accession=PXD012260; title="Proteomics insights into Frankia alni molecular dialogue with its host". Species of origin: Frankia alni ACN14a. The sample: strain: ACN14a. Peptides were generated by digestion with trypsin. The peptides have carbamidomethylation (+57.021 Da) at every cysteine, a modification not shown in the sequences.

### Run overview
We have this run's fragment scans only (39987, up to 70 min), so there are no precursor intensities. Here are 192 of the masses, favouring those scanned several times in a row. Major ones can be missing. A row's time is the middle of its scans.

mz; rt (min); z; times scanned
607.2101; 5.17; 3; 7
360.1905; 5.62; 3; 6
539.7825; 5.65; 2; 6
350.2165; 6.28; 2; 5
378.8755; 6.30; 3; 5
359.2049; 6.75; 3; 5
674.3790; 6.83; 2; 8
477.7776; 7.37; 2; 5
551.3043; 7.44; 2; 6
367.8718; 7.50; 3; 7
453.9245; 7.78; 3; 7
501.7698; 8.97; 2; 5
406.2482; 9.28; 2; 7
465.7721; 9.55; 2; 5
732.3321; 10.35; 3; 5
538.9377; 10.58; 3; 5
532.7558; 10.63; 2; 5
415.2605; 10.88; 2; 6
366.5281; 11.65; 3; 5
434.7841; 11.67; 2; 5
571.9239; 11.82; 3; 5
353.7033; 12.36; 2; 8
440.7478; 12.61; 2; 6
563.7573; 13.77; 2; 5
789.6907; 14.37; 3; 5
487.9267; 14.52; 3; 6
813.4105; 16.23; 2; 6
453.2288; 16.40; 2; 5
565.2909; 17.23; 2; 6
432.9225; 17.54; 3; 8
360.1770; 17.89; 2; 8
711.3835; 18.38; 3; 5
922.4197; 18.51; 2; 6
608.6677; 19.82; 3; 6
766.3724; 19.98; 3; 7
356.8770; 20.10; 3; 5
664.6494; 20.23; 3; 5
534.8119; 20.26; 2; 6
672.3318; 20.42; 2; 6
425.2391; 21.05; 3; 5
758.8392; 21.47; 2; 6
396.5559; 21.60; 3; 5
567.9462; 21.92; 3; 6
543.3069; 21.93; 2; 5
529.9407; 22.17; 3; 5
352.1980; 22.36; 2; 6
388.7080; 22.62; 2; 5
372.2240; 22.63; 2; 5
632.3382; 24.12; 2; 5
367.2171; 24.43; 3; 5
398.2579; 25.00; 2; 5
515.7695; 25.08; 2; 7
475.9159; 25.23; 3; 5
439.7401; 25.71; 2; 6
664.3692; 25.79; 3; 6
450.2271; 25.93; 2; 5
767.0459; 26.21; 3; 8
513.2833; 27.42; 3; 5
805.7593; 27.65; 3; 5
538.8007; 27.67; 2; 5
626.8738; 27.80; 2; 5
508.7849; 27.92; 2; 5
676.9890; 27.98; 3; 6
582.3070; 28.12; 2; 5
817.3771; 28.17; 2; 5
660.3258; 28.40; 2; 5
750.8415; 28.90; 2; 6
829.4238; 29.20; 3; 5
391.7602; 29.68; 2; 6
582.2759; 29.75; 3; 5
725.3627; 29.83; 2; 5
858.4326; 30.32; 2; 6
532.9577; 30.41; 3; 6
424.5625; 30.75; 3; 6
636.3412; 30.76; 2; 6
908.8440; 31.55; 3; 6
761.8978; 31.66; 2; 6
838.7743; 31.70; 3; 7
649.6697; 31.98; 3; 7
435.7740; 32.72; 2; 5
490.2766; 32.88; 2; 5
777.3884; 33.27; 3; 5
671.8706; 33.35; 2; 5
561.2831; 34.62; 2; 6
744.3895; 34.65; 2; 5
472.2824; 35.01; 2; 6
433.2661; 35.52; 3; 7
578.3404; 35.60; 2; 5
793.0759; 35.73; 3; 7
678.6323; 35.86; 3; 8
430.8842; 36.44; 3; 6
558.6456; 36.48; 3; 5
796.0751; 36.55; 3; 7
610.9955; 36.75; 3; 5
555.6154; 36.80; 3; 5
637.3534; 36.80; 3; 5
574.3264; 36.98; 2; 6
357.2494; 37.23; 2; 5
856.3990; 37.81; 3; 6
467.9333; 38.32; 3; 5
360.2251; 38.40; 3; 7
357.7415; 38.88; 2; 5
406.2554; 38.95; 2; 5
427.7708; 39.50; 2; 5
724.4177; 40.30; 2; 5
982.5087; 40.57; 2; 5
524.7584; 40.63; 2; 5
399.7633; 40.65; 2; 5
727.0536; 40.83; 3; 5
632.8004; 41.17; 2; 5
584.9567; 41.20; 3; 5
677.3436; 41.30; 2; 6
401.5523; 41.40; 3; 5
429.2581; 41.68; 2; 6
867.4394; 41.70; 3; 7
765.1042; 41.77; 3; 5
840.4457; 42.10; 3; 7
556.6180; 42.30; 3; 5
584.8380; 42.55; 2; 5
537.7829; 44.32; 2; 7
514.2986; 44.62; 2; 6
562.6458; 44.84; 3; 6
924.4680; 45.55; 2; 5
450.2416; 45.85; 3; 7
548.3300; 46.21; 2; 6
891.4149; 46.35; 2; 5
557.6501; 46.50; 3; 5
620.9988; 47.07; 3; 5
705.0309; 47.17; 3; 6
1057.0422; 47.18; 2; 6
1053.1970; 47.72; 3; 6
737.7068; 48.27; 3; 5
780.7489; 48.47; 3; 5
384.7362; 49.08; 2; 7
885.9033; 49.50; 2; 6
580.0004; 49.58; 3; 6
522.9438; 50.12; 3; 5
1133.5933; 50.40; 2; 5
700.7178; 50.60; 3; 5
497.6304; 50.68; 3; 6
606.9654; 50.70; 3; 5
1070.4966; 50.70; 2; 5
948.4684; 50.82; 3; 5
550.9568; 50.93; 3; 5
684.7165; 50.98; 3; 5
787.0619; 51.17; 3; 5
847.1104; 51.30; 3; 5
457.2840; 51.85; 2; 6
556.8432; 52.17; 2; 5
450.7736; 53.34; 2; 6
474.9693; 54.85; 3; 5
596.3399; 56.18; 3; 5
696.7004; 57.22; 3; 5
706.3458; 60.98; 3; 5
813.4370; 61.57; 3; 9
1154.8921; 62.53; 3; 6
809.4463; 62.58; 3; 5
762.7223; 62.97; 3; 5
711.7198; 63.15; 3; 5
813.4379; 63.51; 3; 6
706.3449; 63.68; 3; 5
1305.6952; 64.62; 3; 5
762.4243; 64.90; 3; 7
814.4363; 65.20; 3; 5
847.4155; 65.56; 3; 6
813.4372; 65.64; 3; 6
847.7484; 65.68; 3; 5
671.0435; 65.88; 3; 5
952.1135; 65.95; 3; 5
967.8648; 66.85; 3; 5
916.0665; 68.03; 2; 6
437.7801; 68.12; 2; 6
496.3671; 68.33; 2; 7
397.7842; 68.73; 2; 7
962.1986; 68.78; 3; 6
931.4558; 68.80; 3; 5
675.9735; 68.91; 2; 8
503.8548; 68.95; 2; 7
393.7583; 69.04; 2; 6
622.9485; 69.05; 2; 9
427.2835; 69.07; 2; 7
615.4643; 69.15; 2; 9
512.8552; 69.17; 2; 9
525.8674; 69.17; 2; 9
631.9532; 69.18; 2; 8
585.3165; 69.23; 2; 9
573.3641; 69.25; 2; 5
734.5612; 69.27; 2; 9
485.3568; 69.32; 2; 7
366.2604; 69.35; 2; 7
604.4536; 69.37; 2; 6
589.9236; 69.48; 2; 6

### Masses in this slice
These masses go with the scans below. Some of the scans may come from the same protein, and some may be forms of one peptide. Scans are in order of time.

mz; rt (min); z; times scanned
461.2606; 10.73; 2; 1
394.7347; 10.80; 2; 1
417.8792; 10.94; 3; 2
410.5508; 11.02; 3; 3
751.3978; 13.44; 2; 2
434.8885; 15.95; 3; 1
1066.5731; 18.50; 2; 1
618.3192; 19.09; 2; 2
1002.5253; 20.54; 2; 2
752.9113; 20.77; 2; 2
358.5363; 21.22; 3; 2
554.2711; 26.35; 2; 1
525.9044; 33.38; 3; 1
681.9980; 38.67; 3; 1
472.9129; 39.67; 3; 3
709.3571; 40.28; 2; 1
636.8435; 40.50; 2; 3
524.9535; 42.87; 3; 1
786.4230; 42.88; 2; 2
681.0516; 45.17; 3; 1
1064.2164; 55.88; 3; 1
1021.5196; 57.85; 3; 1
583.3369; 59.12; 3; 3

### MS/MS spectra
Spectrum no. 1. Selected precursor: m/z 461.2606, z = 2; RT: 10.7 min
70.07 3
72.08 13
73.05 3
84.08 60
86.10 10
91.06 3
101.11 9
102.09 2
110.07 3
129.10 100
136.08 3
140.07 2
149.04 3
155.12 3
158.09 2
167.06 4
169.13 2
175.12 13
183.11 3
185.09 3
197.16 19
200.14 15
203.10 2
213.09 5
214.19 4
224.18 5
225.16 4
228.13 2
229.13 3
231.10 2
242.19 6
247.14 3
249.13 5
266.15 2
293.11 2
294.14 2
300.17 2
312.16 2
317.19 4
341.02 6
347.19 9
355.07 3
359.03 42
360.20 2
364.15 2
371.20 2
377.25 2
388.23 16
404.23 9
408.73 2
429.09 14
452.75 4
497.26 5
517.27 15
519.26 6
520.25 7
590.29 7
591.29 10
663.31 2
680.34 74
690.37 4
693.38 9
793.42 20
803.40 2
Hits:
1. KIYEAAAR, probability 0.99
Identified fragments: imm(K-NH3) 84.08, imm(L/I) 86.10, a1 101.11, imm(Y) 136.08, y1-NH3 158.09, y1 175.12, a2 214.19, b2-H2O 224.18, b2-NH3 225.16, y2-NH3 229.13, b2 242.19, y3-NH3 300.17, y3 317.19, internal YEA 364.15, y4-NH3 371.20, a3 377.25, y4 388.23, p-NH3++ 452.75, y5 517.27, y6-NH3 663.31, y6 680.34, y7 793.42

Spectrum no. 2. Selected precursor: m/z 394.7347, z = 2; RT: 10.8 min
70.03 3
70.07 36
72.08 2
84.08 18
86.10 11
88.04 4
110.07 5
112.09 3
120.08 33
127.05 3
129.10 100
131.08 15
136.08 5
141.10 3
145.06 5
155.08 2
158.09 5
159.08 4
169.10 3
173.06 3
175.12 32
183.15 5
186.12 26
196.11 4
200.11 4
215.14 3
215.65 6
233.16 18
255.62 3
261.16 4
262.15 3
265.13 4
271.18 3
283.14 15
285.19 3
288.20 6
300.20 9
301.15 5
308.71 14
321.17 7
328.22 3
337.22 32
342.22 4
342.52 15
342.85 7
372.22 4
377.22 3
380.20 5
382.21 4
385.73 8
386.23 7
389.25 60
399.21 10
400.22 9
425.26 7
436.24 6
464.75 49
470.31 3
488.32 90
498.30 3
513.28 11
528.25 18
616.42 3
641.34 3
Hits:
1. DGKVTIR, probability 0.99
Identified fragments: imm(V) 72.08, imm(K-NH3) 84.08, imm(L/I) 86.10, a1 88.04, imm(R-NH3) 112.09, a2 145.06, y1-NH3 158.09, b2 173.06, y1 175.12, internal GK 186.12, internal TI 215.14, y2-NH3 271.18, b3-H2O 283.14, internal GKV 285.19, y2 288.20, y5-NH3++ 300.20, b3 301.15, y5++ 308.71, y6-H2O++ 328.22, y6++ 337.22, y3-NH3 372.22, b4-H2O 382.21, p-H2O++ 385.73, p-NH3++ 386.23, y3 389.25, b4 400.22, y4-H2O 470.31, y4 488.32, y5 616.42

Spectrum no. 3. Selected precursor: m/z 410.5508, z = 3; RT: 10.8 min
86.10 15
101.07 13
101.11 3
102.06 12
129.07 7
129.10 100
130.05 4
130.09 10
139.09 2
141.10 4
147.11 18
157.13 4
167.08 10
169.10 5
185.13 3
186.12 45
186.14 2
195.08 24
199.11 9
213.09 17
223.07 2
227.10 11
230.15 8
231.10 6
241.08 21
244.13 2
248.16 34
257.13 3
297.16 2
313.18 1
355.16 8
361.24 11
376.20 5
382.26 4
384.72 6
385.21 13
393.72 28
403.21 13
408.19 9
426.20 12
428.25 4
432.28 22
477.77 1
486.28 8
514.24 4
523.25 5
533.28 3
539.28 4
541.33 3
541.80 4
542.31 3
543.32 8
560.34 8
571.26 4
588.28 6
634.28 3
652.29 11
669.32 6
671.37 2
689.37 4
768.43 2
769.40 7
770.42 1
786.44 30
Hits:
1. EEGKPEQAITK, probability 0.99
Identified fragments: imm(L/I) 86.10, imm(Q) 101.07, imm(K) 101.11, a1 102.06, y1-H2O 129.10, y1-NH3 130.09, y1 147.11, internal AI-CO 157.13, internal AI 185.13, internal GK 186.12, internal PE-CO 199.11, internal PE 227.10, y2-H2O 230.15, a2 231.10, b2-H2O 241.08, y2 248.16, internal QAI 313.18, internal PEQ 355.16, y3 361.24, y7-H2O++ 384.72, y7-NH3++ 385.21, y7++ 393.72, b4-H2O 426.20, y4 432.28, y9-NH3++ 477.77, y9++ 486.28, b5-H2O 523.25, internal PEQAI 539.28, y10-H2O++ 541.80, y5-NH3 543.32, y5 560.34, b6-H2O 652.29, y6-H2O 671.37, y7-H2O 768.43, y7-NH3 769.40, y7 786.44

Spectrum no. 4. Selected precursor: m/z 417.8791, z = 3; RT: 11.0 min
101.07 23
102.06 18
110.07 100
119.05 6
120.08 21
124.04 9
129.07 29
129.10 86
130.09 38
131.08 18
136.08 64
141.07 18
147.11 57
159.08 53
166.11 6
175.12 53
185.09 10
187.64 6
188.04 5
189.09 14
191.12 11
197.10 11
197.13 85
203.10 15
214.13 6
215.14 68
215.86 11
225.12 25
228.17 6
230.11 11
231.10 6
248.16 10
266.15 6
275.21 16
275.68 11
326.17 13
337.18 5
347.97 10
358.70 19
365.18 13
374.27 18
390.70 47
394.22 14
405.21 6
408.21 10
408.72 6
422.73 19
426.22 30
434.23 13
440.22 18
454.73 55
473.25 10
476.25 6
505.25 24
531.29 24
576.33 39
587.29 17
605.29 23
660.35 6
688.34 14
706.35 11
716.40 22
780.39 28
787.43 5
Hits:
1. ELTGAGM(+15.99)SDVKK, probability 0.99
Identified fragments: a1 102.06, y1-H2O 129.10, y1-NH3 130.09, y1 147.11, y3++ 187.64, a2 215.14, b2-H2O 225.12, internal TGA 230.11, y2 275.21, b3-H2O 326.17, y7-CH4SO++ 358.70, y3 374.27, y7++ 390.70, y8-CH4SO++ 394.22, y9-CH4SO++ 422.73, y8++ 426.22, y9++ 454.73, y10-CH4SO++ 473.25, y10++ 505.25, y5 576.33, y6-NH3 706.35, y7-CH4SO 716.40, y7 780.39, y8-CH4SO 787.43

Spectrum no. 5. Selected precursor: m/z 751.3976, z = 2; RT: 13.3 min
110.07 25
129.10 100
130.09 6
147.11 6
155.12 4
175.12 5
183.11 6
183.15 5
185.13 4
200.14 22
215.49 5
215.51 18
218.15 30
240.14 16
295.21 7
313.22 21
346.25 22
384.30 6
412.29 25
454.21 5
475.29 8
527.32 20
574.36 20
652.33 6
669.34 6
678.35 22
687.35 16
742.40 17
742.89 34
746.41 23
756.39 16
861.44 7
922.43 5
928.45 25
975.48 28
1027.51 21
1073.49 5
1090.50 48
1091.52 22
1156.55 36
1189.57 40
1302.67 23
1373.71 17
Hits:
1. KALVDNDGDVEKAK, probability 0.99
Identified fragments: y1-H2O 129.10, y1-NH3 130.09, y1 147.11, b2-NH3 183.11, internal AL 185.13, b2 200.14, y2 218.15, b3-H2O 295.21, b3 313.22, y3 346.25, a4 384.30, b4 412.29, y4 475.29, b5 527.32, y5 574.36, b13-H2O++ 669.34, b13++ 678.35, y13++ 687.35, p-H2O++ 742.40, p-NH3++ 742.89, y7 746.41, b7 756.39, y8 861.44, b9 928.45, y9 975.48, b10 1027.51, y10-NH3 1073.49, y10 1090.50, b11 1156.55, y11 1189.57, y12 1302.67, y13 1373.71

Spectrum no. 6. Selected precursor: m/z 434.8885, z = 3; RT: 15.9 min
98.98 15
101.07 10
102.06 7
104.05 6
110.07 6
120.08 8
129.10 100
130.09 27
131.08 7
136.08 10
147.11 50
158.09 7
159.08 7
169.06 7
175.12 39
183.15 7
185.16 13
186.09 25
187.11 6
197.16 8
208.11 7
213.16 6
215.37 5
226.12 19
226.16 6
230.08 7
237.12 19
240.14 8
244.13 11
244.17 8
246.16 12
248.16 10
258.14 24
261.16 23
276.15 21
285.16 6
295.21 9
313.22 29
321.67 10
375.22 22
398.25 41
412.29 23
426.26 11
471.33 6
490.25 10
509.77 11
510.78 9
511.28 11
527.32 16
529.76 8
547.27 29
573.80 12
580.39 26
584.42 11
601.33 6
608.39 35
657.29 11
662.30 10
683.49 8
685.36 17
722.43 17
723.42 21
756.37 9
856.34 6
Relative to scan 5, this peptide measures about 199.14 Da lighter. The peaks in common include scan 5's b3, b4, b5 and y1. Moved by the same mass: scan 5's y4 to 276.15 (y2 here), y5 to 375.22 (y3 here), y7 to 547.27 (y5 here), y8 to 662.30 (y6 here).
Hits:
1. KALVDNDGDVEK, probability 0.99
Identified fragments: imm(E) 102.06, y1-H2O 129.10, y1-NH3 130.09, y1 147.11, y2-H2O 258.14, y2 276.15, b3-H2O 295.21, b3 313.22, y3 375.22, b4 412.29, y4 490.25, b5 527.32, y5 547.27, y6 662.30

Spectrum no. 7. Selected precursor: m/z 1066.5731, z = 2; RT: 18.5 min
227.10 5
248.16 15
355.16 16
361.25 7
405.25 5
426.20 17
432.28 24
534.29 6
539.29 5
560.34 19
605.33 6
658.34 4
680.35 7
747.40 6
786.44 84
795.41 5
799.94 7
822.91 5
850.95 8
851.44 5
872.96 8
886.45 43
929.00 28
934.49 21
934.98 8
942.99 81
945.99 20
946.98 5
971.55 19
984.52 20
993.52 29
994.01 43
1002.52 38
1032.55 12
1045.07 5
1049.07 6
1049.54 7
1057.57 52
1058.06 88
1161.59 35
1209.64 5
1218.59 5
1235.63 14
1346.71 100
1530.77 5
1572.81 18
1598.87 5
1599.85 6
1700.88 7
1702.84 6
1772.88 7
Relative to scan 3, the neutral mass is about 902.50 Da heavier. The peaks in common include that scan's y2, y3, y4, y5 and y7.
Hits:
1. KIYEAAAREEGKPEQAITK, probability 0.99
Identified fragments: internal PE 227.10, y2 248.16, internal PEQ 355.16, y3 361.25, b3 405.25, internal PEQA 426.20, y4 432.28, b4 534.29, y5 560.34, b5 605.33, b6-H2O 658.34, b7 747.40, y7 786.44, y15++ 799.94, b15++ 850.95, b16++ 886.45, b17-NH3++ 934.49, b17++ 942.99, y17++ 945.99, y9 971.55, b18-H2O++ 984.52, b18++ 993.52, y18-NH3++ 994.01, y18++ 1002.52, b9 1032.55, p-H2O++ 1057.57, p-NH3++ 1058.06, b10 1161.59, b11 1218.59, b12 1346.71, b14 1572.81, y15 1598.87, b15 1700.88

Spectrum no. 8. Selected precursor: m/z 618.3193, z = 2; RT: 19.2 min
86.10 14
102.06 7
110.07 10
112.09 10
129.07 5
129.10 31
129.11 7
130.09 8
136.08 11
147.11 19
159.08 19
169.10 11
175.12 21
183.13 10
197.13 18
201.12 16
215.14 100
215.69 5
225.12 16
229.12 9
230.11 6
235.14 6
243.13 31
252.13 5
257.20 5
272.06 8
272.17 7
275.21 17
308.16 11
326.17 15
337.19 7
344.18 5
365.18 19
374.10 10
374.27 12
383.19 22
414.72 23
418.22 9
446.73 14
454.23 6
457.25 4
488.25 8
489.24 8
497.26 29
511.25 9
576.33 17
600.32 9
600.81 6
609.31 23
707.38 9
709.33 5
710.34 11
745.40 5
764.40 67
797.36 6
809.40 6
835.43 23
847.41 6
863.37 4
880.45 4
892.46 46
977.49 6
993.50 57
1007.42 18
Against scan 4, the neutral mass is about 15.99 Da lighter. The peaks in common include scan 4's y1, y2, y3 and y5. Moved by the same mass, divided by the ion's charge: scan 4's y7 to 764.40, y8++ to 418.22, y9++ to 446.73, y10++ to 497.26.
Hits:
1. ELTGAGMSDVKK, probability 0.99
Identified fragments: imm(L/I) 86.10, a1 102.06, internal GA 129.07, y1-H2O 129.10, y1-NH3 130.09, y1 147.11, internal TG 159.08, a2 215.14, b2-H2O 225.12, internal TGA 230.11, b2 243.13, y2-H2O 257.20, y2 275.21, b3-H2O 326.17, b3 344.18, y3 374.27, b4-H2O 383.19, y8++ 418.22, y9++ 446.73, b5-H2O 454.23, y10-H2O++ 488.25, y10++ 497.26, b6-H2O 511.25, y5 576.33, p-H2O++ 609.31, y6 707.38, y7 764.40, y8 835.43, y9 892.46, y10 993.50

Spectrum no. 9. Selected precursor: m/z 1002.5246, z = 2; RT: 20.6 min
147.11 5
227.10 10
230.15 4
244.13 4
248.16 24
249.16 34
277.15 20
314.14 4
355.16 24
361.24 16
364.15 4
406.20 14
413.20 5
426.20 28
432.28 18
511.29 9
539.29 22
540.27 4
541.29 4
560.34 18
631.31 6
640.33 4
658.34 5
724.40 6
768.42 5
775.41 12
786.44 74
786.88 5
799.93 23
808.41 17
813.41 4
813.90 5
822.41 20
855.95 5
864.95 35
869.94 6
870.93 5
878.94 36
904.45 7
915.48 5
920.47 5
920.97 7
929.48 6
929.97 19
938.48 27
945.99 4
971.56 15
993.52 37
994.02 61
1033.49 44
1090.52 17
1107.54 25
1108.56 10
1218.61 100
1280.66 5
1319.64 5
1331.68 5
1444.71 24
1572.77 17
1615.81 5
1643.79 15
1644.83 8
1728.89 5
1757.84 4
Relative to scan 7, this peptide measures about 128.10 Da lighter. Recurring here: that scan's y2, y3, y4, y5, y7, y9, y15++ and y17++. Moved by the same mass: that scan's b3 to 277.15 (b2 here), b4 to 406.20 (b3 here), b9 to 904.45 (b8 here), b10 to 1033.49 (b9 here), b11 to 1090.52 (b10 here).
Hits:
1. IYEAAAREEGKPEQAITK, probability 0.99
Identified fragments: y1 147.11, internal PE 227.10, y2-H2O 230.15, y2 248.16, a2 249.16, b2 277.15, internal PEQ 355.16, y3 361.24, b3 406.20, internal PEQA 426.20, y4 432.28, internal PEQAI 539.29, y5 560.34, internal PEQAIT 640.33, b12++ 658.34, y7-H2O 768.42, b7 775.41, y7 786.44, b14++ 786.88, y15++ 799.93, b15-NH3++ 813.90, b15++ 822.41, y16-NH3++ 855.95, b16-H2O++ 869.94, b16++ 878.94, b8 904.45, b17-H2O++ 920.47, b17-NH3++ 920.97, b17++ 929.48, y17++ 945.99, y9 971.56, p-H2O++ 993.52, p-NH3++ 994.02, b9 1033.49, b10 1090.52, b11 1218.61, b13 1444.71, b14 1572.77, a15 1615.81, b15 1643.79

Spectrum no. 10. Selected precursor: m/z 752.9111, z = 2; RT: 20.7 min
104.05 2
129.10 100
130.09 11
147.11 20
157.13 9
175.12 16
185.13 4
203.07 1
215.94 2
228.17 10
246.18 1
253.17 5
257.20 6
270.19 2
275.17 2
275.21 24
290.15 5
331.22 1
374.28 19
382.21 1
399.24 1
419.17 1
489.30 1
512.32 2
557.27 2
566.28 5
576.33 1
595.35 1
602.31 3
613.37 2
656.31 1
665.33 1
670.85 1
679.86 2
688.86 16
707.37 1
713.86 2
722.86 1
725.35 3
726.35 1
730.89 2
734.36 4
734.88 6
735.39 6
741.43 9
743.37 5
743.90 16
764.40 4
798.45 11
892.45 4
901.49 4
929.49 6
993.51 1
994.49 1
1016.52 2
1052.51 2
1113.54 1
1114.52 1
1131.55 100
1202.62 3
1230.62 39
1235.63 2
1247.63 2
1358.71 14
Against scan 8, this peptide measures about 269.18 Da heavier. Shared peaks include scan 8's y1, y2, y3, y5, y6, y7, y9 and y10. Shifted by that mass: scan 8's b2 to 512.32 (b4 here), b3 to 613.37 (b5 here).
Hits:
1. LRELTGAGMSDVKK, probability 0.99
Identified fragments: imm(M) 104.05, y1-H2O 129.10, y1-NH3 130.09, y1 147.11, internal SD 203.07, internal VK 228.17, b2-NH3 253.17, y2-H2O 257.20, b2 270.19, y2 275.21, y3 374.28, b3-NH3 382.21, b3 399.24, y4 489.30, b4 512.32, b11-H2O++ 557.27, b11++ 566.28, y5 576.33, b5-H2O 595.35, b5 613.37, b13-H2O++ 670.85, b13++ 679.86, y6 707.37, b7 741.43, p-H2O++ 743.90, y7 764.40, b8 798.45, y9 892.45, a9 901.49, b9 929.49, y10 993.51, b10 1016.52, b11-H2O 1113.54, b11-NH3 1114.52, b11 1131.55, a12 1202.62, b12 1230.62, y12 1235.63, b13 1358.71

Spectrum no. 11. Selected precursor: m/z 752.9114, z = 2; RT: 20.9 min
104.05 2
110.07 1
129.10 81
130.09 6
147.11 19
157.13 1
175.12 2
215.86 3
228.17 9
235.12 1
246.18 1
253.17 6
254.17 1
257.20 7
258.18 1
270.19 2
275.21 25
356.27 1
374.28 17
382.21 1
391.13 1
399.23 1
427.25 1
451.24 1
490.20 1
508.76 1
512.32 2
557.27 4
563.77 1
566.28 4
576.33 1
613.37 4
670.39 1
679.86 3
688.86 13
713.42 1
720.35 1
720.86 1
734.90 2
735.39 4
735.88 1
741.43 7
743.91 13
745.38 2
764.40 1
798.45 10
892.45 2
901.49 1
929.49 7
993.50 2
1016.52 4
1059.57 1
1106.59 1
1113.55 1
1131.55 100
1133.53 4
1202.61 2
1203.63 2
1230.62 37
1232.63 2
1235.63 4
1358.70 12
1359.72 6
Same precursor as scan 10 and at about the same time. Shared peaks include that scan's y1, y2, y3, y5, y7, y9, y10 and y12.
Hits:
1. LRELTGAGMSDVKK, probability 0.99
Identified fragments: imm(M) 104.05, y1-H2O 129.10, y1-NH3 130.09, y1 147.11, internal VK 228.17, b2-NH3 253.17, y2-H2O 257.20, y2-NH3 258.18, b2 270.19, y2 275.21, y3 374.28, b3-NH3 382.21, internal GMSD 391.13, b3 399.23, b10++ 508.76, b4 512.32, b11-H2O++ 557.27, b11++ 566.28, y5 576.33, b5 613.37, b6 670.39, b13++ 679.86, b7 741.43, p-H2O++ 743.91, y7 764.40, b8 798.45, y9 892.45, a9 901.49, b9 929.49, y10 993.50, b10 1016.52, y11 1106.59, b11-H2O 1113.55, b11 1131.55, b12 1230.62, y12 1235.63, b13 1358.70

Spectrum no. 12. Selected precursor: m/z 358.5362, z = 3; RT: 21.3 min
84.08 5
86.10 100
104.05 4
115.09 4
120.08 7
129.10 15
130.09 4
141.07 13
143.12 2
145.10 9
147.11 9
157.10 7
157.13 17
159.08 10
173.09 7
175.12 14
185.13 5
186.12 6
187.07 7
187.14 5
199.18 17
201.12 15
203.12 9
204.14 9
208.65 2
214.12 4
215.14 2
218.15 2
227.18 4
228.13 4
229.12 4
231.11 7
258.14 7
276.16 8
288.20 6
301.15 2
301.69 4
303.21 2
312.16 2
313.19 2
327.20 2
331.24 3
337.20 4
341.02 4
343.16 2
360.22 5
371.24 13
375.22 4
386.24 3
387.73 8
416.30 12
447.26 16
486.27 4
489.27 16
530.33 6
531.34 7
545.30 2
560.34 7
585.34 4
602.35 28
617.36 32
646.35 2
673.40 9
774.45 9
Hits:
1. ADITAADIRK, probability 0.99
Identified fragments: imm(K-NH3) 84.08, imm(L/I) 86.10, y1-H2O 129.10, y1-NH3 130.09, y1 147.11, a2 159.08, b2 187.07, y3++ 208.65, y5++ 301.69, y6++ 337.20, y7++ 387.73, y3 416.30, y5-NH3 585.34, y6 673.40, y7 774.45

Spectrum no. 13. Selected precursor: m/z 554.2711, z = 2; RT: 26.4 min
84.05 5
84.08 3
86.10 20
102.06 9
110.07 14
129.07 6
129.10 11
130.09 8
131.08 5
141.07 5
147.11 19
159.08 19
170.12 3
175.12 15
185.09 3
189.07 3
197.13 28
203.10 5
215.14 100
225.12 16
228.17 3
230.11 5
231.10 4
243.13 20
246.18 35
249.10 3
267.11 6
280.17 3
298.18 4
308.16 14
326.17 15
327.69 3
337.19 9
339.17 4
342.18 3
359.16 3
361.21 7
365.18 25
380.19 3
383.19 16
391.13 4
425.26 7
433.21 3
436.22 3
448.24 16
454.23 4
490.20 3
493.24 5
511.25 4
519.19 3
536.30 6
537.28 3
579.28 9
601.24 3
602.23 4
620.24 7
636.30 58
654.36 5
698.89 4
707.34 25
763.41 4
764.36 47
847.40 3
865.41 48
Against scan 8, this peptide measures about 128.10 Da lighter. The peaks in common include that scan's b2 and y1. Moved by the same mass: that scan's y3 to 246.18 (y2 here), y5 to 448.24 (y4 here), y6 to 579.28 (y5 here), y7 to 636.30 (y6 here), y8 to 707.34 (y7 here).
Hits:
1. ELTGAGMSDVK, probability 0.99
Identified fragments: imm(E-H2O) 84.05, imm(K-NH3) 84.08, imm(L/I) 86.10, a1 102.06, internal GA 129.07, y1-H2O 129.10, y1-NH3 130.09, internal TG-CO 131.08, internal TG-H2O 141.07, y1 147.11, internal TG 159.08, internal GM 189.07, a2 215.14, b2-H2O 225.12, y2-H2O 228.17, internal TGA 230.11, b2 243.13, y2 246.18, b3-H2O 326.17, y3 361.21, b4-H2O 383.19, internal GMSD 391.13, y9++ 433.21, y4 448.24, b5-H2O 454.23, b6-H2O 511.25, y5 579.28, y6 636.30, y7 707.34, y8 764.36, y9-H2O 847.40, y9 865.41

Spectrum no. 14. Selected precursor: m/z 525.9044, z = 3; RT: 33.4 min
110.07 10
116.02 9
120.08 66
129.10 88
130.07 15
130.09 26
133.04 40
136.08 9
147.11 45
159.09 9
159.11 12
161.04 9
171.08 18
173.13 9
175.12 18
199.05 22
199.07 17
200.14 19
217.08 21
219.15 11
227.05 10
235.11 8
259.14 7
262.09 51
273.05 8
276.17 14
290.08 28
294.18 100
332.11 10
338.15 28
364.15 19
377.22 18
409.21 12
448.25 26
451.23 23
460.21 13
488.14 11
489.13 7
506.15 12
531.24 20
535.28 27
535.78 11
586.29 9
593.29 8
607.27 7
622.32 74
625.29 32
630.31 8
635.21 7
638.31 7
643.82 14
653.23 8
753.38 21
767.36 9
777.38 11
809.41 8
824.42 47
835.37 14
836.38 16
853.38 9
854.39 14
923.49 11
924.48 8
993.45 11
Hits:
1. CETDFVAKTDDFK, probability 0.99
Identified fragments: imm(F) 120.08, y1-H2O 129.10, y1-NH3 130.09, a1 133.04, y1 147.11, internal TD-H2O 199.07, internal AK 200.14, internal TD 217.08, a2 262.09, b2 290.08, y2 294.18, internal TDD 332.11, internal TDF 364.15, y3 409.21, internal KTDD 460.21, b4-H2O 488.14, b4 506.15, y9++ 535.78, y10++ 593.29, y5-H2O 607.27, y5 625.29, b5-H2O 635.21, y11++ 643.82, b5 653.23, y6 753.38, y7 824.42, y8 923.49
Likely interfering peptide: AEHIWESVSSATTR, 3+, precursor 525.26. Ions: y1 175.12, y2 276.17, b3 338.15, y3 377.22, y4 448.25, b4 451.23, y5 535.28, y6 622.32, b7 853.38

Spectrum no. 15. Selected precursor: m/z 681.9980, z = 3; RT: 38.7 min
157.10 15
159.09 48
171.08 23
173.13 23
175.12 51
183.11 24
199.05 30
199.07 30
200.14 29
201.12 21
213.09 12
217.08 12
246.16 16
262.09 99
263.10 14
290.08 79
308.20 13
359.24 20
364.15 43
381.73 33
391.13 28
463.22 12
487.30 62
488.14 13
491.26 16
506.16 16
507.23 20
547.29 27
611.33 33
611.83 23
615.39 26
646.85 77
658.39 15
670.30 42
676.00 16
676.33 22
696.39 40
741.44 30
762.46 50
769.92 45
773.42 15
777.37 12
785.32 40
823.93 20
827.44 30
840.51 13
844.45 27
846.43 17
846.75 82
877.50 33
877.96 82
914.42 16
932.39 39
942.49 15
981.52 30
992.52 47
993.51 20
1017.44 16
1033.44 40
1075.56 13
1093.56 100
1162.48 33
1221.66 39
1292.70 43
Relative to scan 14, this peptide measures about 468.28 Da heavier. The peaks in common include scan 14's b2 and b4. Shifted by that mass: that scan's y1 to 615.39 (y5 here), y2 to 762.46 (y6 here), y3 to 877.50 (y7 here), y5 to 1093.56 (y9 here), y6 to 1221.66 (y10 here).
Hits:
1. CETDFVAKTDDFKQLAR, probability 0.99
Identified fragments: y1 175.12, internal TD-H2O 199.07, internal AK 200.14, internal TD 217.08, y2 246.16, a2 262.09, internal DF 263.10, b2 290.08, y5++ 308.20, y3 359.24, internal TDF 364.15, y6++ 381.73, b3 391.13, internal TDFV 463.22, y4 487.30, b4-H2O 488.14, b4 506.16, y9++ 547.29, y5 615.39, y11++ 646.85, p-H2O+++ 676.00, p-NH3+++ 676.33, y12++ 696.39, y6 762.46, y13++ 769.92, y14++ 827.44, y7 877.50, y15++ 877.96, y16++ 942.49, y8 992.52, y9-H2O 1075.56, y9 1093.56, y10 1221.66, y11 1292.70

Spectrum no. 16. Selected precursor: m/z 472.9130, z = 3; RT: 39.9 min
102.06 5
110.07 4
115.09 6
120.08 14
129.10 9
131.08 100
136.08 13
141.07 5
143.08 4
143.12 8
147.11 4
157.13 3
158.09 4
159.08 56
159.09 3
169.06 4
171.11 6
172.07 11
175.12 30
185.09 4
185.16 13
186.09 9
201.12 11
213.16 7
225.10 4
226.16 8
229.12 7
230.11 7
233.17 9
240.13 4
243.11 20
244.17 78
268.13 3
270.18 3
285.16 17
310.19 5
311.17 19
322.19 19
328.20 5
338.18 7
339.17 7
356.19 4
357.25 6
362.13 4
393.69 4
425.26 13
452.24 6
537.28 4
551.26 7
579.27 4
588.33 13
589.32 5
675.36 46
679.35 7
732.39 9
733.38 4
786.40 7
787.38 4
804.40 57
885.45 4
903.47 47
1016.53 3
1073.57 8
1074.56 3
Hits:
1. SAANGLVESYLHR, probability 0.99
Identified fragments: imm(E) 102.06, imm(H) 110.07, internal AA-CO 115.09, a2 131.08, imm(Y) 136.08, b2-H2O 141.07, internal AA 143.08, internal GL-CO 143.12, y1-NH3 158.09, b2 159.08, internal GL 171.11, internal NG 172.07, y1 175.12, internal LV-CO 185.16, internal AN 186.09, internal VE-CO 201.12, internal LV 213.16, internal VE 229.12, b3 230.11, internal ANG 243.11, internal GLV 270.18, internal NGL 285.16, y5++ 338.18, y3 425.26, y7++ 452.24, y4 588.33, y5 675.36, y6-H2O 786.40, y6-NH3 787.38, y6 804.40, y7 903.47, y9 1073.57

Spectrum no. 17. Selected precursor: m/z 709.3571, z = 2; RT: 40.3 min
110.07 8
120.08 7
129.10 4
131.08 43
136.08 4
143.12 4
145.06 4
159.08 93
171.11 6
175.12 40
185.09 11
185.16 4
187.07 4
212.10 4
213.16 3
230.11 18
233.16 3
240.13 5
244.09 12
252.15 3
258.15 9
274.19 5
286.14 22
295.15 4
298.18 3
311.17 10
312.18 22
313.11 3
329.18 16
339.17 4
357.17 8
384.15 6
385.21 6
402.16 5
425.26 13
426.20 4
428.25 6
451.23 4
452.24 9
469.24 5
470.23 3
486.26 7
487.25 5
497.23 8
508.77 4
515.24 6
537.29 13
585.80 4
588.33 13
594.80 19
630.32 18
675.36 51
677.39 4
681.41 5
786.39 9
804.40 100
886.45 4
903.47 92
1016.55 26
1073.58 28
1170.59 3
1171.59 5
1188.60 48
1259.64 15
Against scan 16, the neutral mass is about 0.98 Da heavier. The peaks in common include scan 16's y1, y3, y4, y5, y6, y7, y7++ and y9.
Hits:
1. SAAN(+0.98)GLVESYLHR, probability 0.99
Identified fragments: imm(H) 110.07, a2 131.08, imm(Y) 136.08, internal GL-CO 143.12, b2 159.08, internal GL 171.11, y1 175.12, internal LV-CO 185.16, internal AN(+0.98) 187.07, b3-H2O 212.10, internal LV 213.16, b3 230.11, internal AN(+0.98)G 244.09, internal N(+0.98)GL 286.14, y2-NH3 295.15, y2 312.18, internal AN(+0.98)GL 357.17, b5-H2O 384.15, internal N(+0.98)GLV 385.21, b5 402.16, y3 425.26, y7++ 452.24, a6 487.25, b6-H2O 497.23, b6 515.24, y9++ 537.29, y10-H2O++ 585.80, y4 588.33, y10++ 594.80, y11++ 630.32, y5 675.36, y6-H2O 786.39, y6 804.40, y7 903.47, y8 1016.55, y9 1073.58, y10-H2O 1170.59, y10 1188.60, y11 1259.64

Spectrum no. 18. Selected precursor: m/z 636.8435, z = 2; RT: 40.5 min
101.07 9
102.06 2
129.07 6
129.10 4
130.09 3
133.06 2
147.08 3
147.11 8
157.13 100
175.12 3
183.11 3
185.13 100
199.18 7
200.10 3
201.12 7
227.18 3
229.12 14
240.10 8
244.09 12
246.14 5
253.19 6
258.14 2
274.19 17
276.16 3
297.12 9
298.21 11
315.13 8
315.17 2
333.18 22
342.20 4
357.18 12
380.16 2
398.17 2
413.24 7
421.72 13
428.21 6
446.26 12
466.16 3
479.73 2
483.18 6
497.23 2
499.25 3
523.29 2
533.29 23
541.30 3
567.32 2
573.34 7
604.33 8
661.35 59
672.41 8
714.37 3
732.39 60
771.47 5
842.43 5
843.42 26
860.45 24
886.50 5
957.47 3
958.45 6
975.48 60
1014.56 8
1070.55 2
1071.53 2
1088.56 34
Hits:
1. ALLDQAGASLGEK, probability 0.99
Identified fragments: imm(Q) 101.07, imm(E) 102.06, internal AG 129.07, y1-H2O 129.10, y1-NH3 130.09, y1 147.11, a2 157.13, internal SL-H2O 183.11, b2 185.13, internal LL-CO 199.18, internal QA 200.10, internal SL 201.12, internal LL 227.18, internal LD 229.12, internal DQ 244.09, y2-H2O 258.14, y2 276.16, b3 298.21, internal DQA 315.13, y3-H2O 315.17, y3 333.18, internal LLD 342.20, internal LDQ 357.18, b4 413.24, y9-H2O++ 421.72, internal LDQA 428.21, y4 446.26, y10-NH3++ 479.73, b5-H2O 523.29, y5 533.29, b5 541.30, y6 604.33, y7 661.35, y8 732.39, y9-H2O 842.43, y9-NH3 843.42, y9 860.45, y10-H2O 957.47, y10-NH3 958.45, y10 975.48, y11-H2O 1070.55, y11-NH3 1071.53, y11 1088.56

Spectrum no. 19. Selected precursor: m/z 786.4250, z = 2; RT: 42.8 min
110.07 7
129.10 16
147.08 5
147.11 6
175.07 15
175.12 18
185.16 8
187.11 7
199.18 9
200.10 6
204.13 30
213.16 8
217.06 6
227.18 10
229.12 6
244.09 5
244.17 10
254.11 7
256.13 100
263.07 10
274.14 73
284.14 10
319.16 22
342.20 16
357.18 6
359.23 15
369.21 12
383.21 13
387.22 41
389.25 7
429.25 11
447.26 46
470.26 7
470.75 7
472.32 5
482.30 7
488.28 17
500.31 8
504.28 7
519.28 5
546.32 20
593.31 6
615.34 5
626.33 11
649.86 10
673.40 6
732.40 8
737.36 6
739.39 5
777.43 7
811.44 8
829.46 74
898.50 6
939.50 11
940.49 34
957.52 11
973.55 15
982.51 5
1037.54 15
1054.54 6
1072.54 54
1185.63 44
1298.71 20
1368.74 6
Hits:
1. SSVLLDQPWVKDGK, probability 0.99
Identified fragments: y1-H2O 129.10, a2 147.08, y1 147.11, b2 175.07, internal VL-CO 185.16, y2-NH3 187.11, internal LL-CO 199.18, y2 204.13, internal VL 213.16, internal LL 227.18, internal LD 229.12, internal DQ 244.09, b3-H2O 256.13, b3 274.14, internal PW 284.14, y3 319.16, internal LLD 342.20, internal LDQ 357.18, a4 359.23, b4-H2O 369.21, internal PWV 383.21, b4 387.22, y4-H2O 429.25, y4 447.26, y8-H2O++ 470.26, y8-NH3++ 470.75, b5-H2O 482.30, b5 500.31, y5 546.32, y10++ 593.31, b6 615.34, internal PWVKD 626.33, y11++ 649.86, y6 732.40, y7-H2O 811.44, y7 829.46, y8-H2O 939.50, y8-NH3 940.49, y8 957.52, y9 1072.54, y10 1185.63, y11 1298.71

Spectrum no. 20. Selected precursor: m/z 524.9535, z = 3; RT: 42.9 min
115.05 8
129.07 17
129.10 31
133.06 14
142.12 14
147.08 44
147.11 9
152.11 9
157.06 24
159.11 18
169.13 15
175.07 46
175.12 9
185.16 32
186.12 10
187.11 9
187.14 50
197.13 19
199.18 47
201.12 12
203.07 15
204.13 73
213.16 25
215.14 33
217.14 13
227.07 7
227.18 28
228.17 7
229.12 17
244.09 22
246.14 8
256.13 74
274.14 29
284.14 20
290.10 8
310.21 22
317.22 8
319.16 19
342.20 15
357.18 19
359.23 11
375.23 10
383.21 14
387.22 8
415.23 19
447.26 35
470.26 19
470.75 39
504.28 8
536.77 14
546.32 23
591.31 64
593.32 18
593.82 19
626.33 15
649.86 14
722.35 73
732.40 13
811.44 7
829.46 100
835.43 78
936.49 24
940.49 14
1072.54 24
Hits:
1. SSVLLDQPWVKDGK at M+1, probability 0.99
Identified fragments: y1-H2O 129.10, a2 147.08, y1 147.11, b2-H2O 157.06, b2 175.07, internal VL-CO 185.16, y2-H2O 186.12, y2-NH3 187.11, internal LL-CO 199.18, internal LD-CO 201.12, y2 204.13, internal VL 213.16, internal LL 227.18, internal VK 228.17, internal LD 229.12, internal DQ 244.09, a3 246.14, b3-H2O 256.13, b3 274.14, internal PW 284.14, y3 319.16, internal LLD 342.20, internal LDQ 357.18, a4 359.23, internal PWV 383.21, b4 387.22, y7++ 415.23, y4 447.26, y8-H2O++ 470.26, y8-NH3++ 470.75, y9++ 536.77, y5 546.32, y10++ 593.32, y10++ M+1 593.82, internal PWVKD 626.33, y11++ 649.86, y6 732.40, y7 829.46, y8-NH3 940.49, y9 1072.54

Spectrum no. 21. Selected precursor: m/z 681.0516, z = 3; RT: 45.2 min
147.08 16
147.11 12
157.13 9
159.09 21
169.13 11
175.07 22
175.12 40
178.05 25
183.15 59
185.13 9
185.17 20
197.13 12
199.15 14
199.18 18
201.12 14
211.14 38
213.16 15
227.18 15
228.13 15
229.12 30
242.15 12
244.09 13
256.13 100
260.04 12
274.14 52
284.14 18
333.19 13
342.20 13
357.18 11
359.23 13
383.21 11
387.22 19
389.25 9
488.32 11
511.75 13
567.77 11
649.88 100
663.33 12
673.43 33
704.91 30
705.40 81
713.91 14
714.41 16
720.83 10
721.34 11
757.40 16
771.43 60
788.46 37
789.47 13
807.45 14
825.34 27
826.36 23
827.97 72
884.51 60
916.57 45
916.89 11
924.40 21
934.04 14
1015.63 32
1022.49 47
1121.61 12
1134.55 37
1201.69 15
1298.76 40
Against scan 19, this peptide measures about 469.30 Da heavier. The peaks in common include that scan's b2, b3 and b4. Shifted by that mass, divided by the ion's charge: that scan's y2 to 673.43 (y6 here), y3 to 788.46 (y7 here), y5 to 1015.63 (y9 here), y7 to 1298.76 (y11 here), y10++ to 827.97 (y14++ here).
Hits:
1. SSVLLDQPWVKDGKVTIR, probability 0.99
Identified fragments: a2 147.08, imm(W) 159.09, b2 175.07, y1 175.12, internal VL-CO 185.17, internal LL-CO 199.18, internal VT 201.12, internal VL 213.16, internal LL 227.18, internal LD 229.12, internal DQ 244.09, b3-H2O 256.13, b3 274.14, internal PW 284.14, internal LLD 342.20, internal LDQ 357.18, a4 359.23, internal PWV 383.21, b4 387.22, y3 389.25, y4 488.32, y11++ 649.88, y6 673.43, y12-H2O++ 704.91, y12-NH3++ 705.40, y12++ 713.91, y12++ M+1 714.41, y13++ 771.43, y7 788.46, y14++ 827.97, y15++ 884.51, y16++ 934.04, y9 1015.63, y11 1298.76

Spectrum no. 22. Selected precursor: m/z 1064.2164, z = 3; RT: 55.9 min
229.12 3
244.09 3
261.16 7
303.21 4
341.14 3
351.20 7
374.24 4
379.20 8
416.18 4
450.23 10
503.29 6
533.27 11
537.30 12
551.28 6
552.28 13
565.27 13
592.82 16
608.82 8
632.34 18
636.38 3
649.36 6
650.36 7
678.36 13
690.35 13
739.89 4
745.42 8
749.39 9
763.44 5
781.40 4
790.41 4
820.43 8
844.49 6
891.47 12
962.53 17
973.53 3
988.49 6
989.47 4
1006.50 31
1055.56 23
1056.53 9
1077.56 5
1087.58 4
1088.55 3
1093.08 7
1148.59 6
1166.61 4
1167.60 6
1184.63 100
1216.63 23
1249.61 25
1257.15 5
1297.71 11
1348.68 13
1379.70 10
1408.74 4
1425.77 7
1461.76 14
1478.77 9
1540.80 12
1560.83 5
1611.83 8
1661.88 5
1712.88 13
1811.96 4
Hits:
1. DLAQHIAAADPLYVTADQIPNEVLEAERK, probability 0.99
Identified fragments: b2 229.12, internal DQ 244.09, y2 303.21, internal PNE 341.14, internal TADQ 416.18, y4 503.29, b11++ 552.28, b5 565.27, y10++ 592.82, b12++ 608.82, y5 632.34, y11++ 649.36, a6 650.36, b6 678.36, b13++ 690.35, b14++ 739.89, y6 745.42, b7 749.39, b15-H2O++ 781.40, b15++ 790.41, b8 820.43, y7 844.49, b9 891.47, y8 973.53, b10-H2O 988.49, b10-NH3 989.47, b10 1006.50, y9 1087.58, y19++ 1093.08, y10-H2O 1166.61, y10-NH3 1167.60, y10 1184.63, b12 1216.63, y23++ 1257.15, y11 1297.71, b13 1379.70, y12-NH3 1408.74, y12 1425.77, b14 1478.77, y13 1540.80, y14 1611.83, y15 1712.88, y16 1811.96
Likely interfering peptide: QPGLATVLVGDDPASAVYIGGK, 2+, precursor 1064.57. Ions: y3 261.16, y4 374.24, y6 636.38, y10 962.53, y11 1077.56, y13 1249.61, y14 1348.68, y15 1461.76, y16 1560.83, y17 1661.88

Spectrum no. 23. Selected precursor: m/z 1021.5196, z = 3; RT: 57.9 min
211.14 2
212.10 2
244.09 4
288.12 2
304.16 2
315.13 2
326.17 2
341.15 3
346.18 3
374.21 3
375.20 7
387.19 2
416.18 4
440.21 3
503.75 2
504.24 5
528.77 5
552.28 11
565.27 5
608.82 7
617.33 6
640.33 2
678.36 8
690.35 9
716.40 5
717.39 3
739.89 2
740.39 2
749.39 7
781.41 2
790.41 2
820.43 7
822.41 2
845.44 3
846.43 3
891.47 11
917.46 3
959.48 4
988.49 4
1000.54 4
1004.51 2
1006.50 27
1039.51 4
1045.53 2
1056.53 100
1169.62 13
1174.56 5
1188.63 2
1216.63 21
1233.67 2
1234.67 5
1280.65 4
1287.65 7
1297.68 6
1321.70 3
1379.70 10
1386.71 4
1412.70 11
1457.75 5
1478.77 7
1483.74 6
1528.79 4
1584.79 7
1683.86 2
Compared with scan 22, this peptide measures about 128.09 Da lighter. The peaks in common include scan 22's b11++, b12, b12++, b13, b13++, b14, b14++ and b15++. Moved by the same mass: scan 22's y4 to 375.20 (y3 here), y5 to 504.24 (y4 here), y6 to 617.33 (y5 here), y7 to 716.40 (y6 here), y8 to 845.44 (y7 here).
Hits:
1. DLAQHIAAADPLYVTADQIPNEVLEAER, probability 0.99
Identified fragments: internal PL 211.14, internal PN 212.10, internal DQ 244.09, internal TAD 288.12, y2 304.16, internal ADQ 315.13, internal DPL 326.17, internal PNE 341.15, internal PLY 374.21, y3 375.20, internal VTAD 387.19, internal TADQ 416.18, b10++ 503.75, y4 504.24, y9++ 528.77, b11++ 552.28, b5 565.27, b12++ 608.82, y5 617.33, b6 678.36, b13++ 690.35, y6 716.40, b14++ 739.89, b14++ M+1 740.39, b7 749.39, b15-H2O++ 781.41, b15++ 790.41, b8 820.43, y7 845.44, b9 891.47, y8 959.48, b10-H2O 988.49, b10 1006.50, y9-NH3 1039.51, y9 1056.53, y10 1169.62, b12 1216.63, y11-NH3 1280.65, y11 1297.68, b13 1379.70, y12 1412.70, b14 1478.77, y13 1483.74, y14 1584.79, y15 1683.86

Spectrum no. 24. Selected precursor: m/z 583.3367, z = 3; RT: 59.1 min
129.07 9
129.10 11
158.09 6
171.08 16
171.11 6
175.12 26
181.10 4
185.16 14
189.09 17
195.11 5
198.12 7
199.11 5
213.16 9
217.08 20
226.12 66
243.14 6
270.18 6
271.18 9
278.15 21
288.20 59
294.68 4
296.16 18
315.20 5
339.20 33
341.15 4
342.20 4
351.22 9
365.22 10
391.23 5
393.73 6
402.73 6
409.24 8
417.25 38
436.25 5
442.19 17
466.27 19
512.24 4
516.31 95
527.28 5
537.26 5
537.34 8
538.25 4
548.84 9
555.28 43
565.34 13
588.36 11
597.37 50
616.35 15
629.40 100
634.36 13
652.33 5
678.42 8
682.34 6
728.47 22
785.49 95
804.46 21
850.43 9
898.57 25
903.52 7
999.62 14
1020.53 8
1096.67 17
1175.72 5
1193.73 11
Hits:
1. TDPQLPPTLGVLVELR, probability 0.99
Identified fragments: y1-NH3 158.09, internal LG 171.11, y1 175.12, internal PT-H2O 181.10, internal VL-CO 185.16, a2 189.09, internal PP 195.11, internal PQ-CO 198.12, internal PT 199.11, internal VL 213.16, b2 217.08, internal PQ 226.12, internal LGV 270.18, y2-NH3 271.18, internal PPT-H2O 278.15, y2 288.20, internal PPT 296.16, y5++ 315.20, internal PQL 339.20, internal DPQ 341.15, internal LVE 342.20, internal LPPT 409.24, y3 417.25, internal PQLP 436.25, b4 442.19, internal PPTLG 466.27, y4 516.31, a5 527.28, b5-H2O 537.26, b5-NH3 538.25, y10++ 548.84, b5 555.28, internal PPTLGV 565.34, y11-H2O++ 588.36, y11++ 597.37, y5 629.40, internal PQLPPT 634.36, b6 652.33, y6 728.47, y7 785.49, b8 850.43, y8 898.57, y9 999.62, b10 1020.53, y10 1096.67, y11-H2O 1175.72, y11 1193.73

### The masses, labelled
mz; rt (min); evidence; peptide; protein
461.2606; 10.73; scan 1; KIYEAAAR; tsf
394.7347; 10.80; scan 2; DGKVTIR; tsf
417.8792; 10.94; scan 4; ELTGAGM(+15.99)SDVKK; tsf
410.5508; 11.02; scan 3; EEGKPEQAITK; tsf
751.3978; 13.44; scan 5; KALVDNDGDVEKAK; tsf
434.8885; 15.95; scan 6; KALVDNDGDVEK; tsf
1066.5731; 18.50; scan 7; KIYEAAAREEGKPEQAITK; tsf
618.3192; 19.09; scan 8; ELTGAGMSDVKK; tsf
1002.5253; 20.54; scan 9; IYEAAAREEGKPEQAITK; tsf
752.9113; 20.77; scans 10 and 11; LRELTGAGMSDVKK; tsf
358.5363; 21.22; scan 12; ADITAADIRK; tsf
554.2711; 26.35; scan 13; ELTGAGMSDVK; tsf
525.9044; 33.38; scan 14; CETDFVAKTDDFK; tsf
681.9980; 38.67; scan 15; CETDFVAKTDDFKQLAR; tsf
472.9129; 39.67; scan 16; SAANGLVESYLHR; tsf
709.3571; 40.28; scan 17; SAAN(+0.98)GLVESYLHR; tsf
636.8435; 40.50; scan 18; ALLDQAGASLGEK; tsf
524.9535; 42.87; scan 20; SSVLLDQPWVKDGK at M+1; tsf
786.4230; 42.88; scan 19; SSVLLDQPWVKDGK; tsf
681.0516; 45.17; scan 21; SSVLLDQPWVKDGKVTIR; tsf
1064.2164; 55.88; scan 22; DLAQHIAAADPLYVTADQIPNEVLEAERK; tsf
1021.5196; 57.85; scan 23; DLAQHIAAADPLYVTADQIPNEVLEAER; tsf
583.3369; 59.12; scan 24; TDPQLPPTLGVLVELR; tsf

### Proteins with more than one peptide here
- Scans 1, 2, 3, 4, 5, 6, 7, 8, 9, 10, 11, 12, 13, 14, 15, 16, 17, 18, 19, 20, 21, 22, 23 and 24: 20 peptides of Elongation factor Ts (tsf, Q0RDQ5). These scans cover residues 2-38, 56-148 and 160-190 of its 204 residues.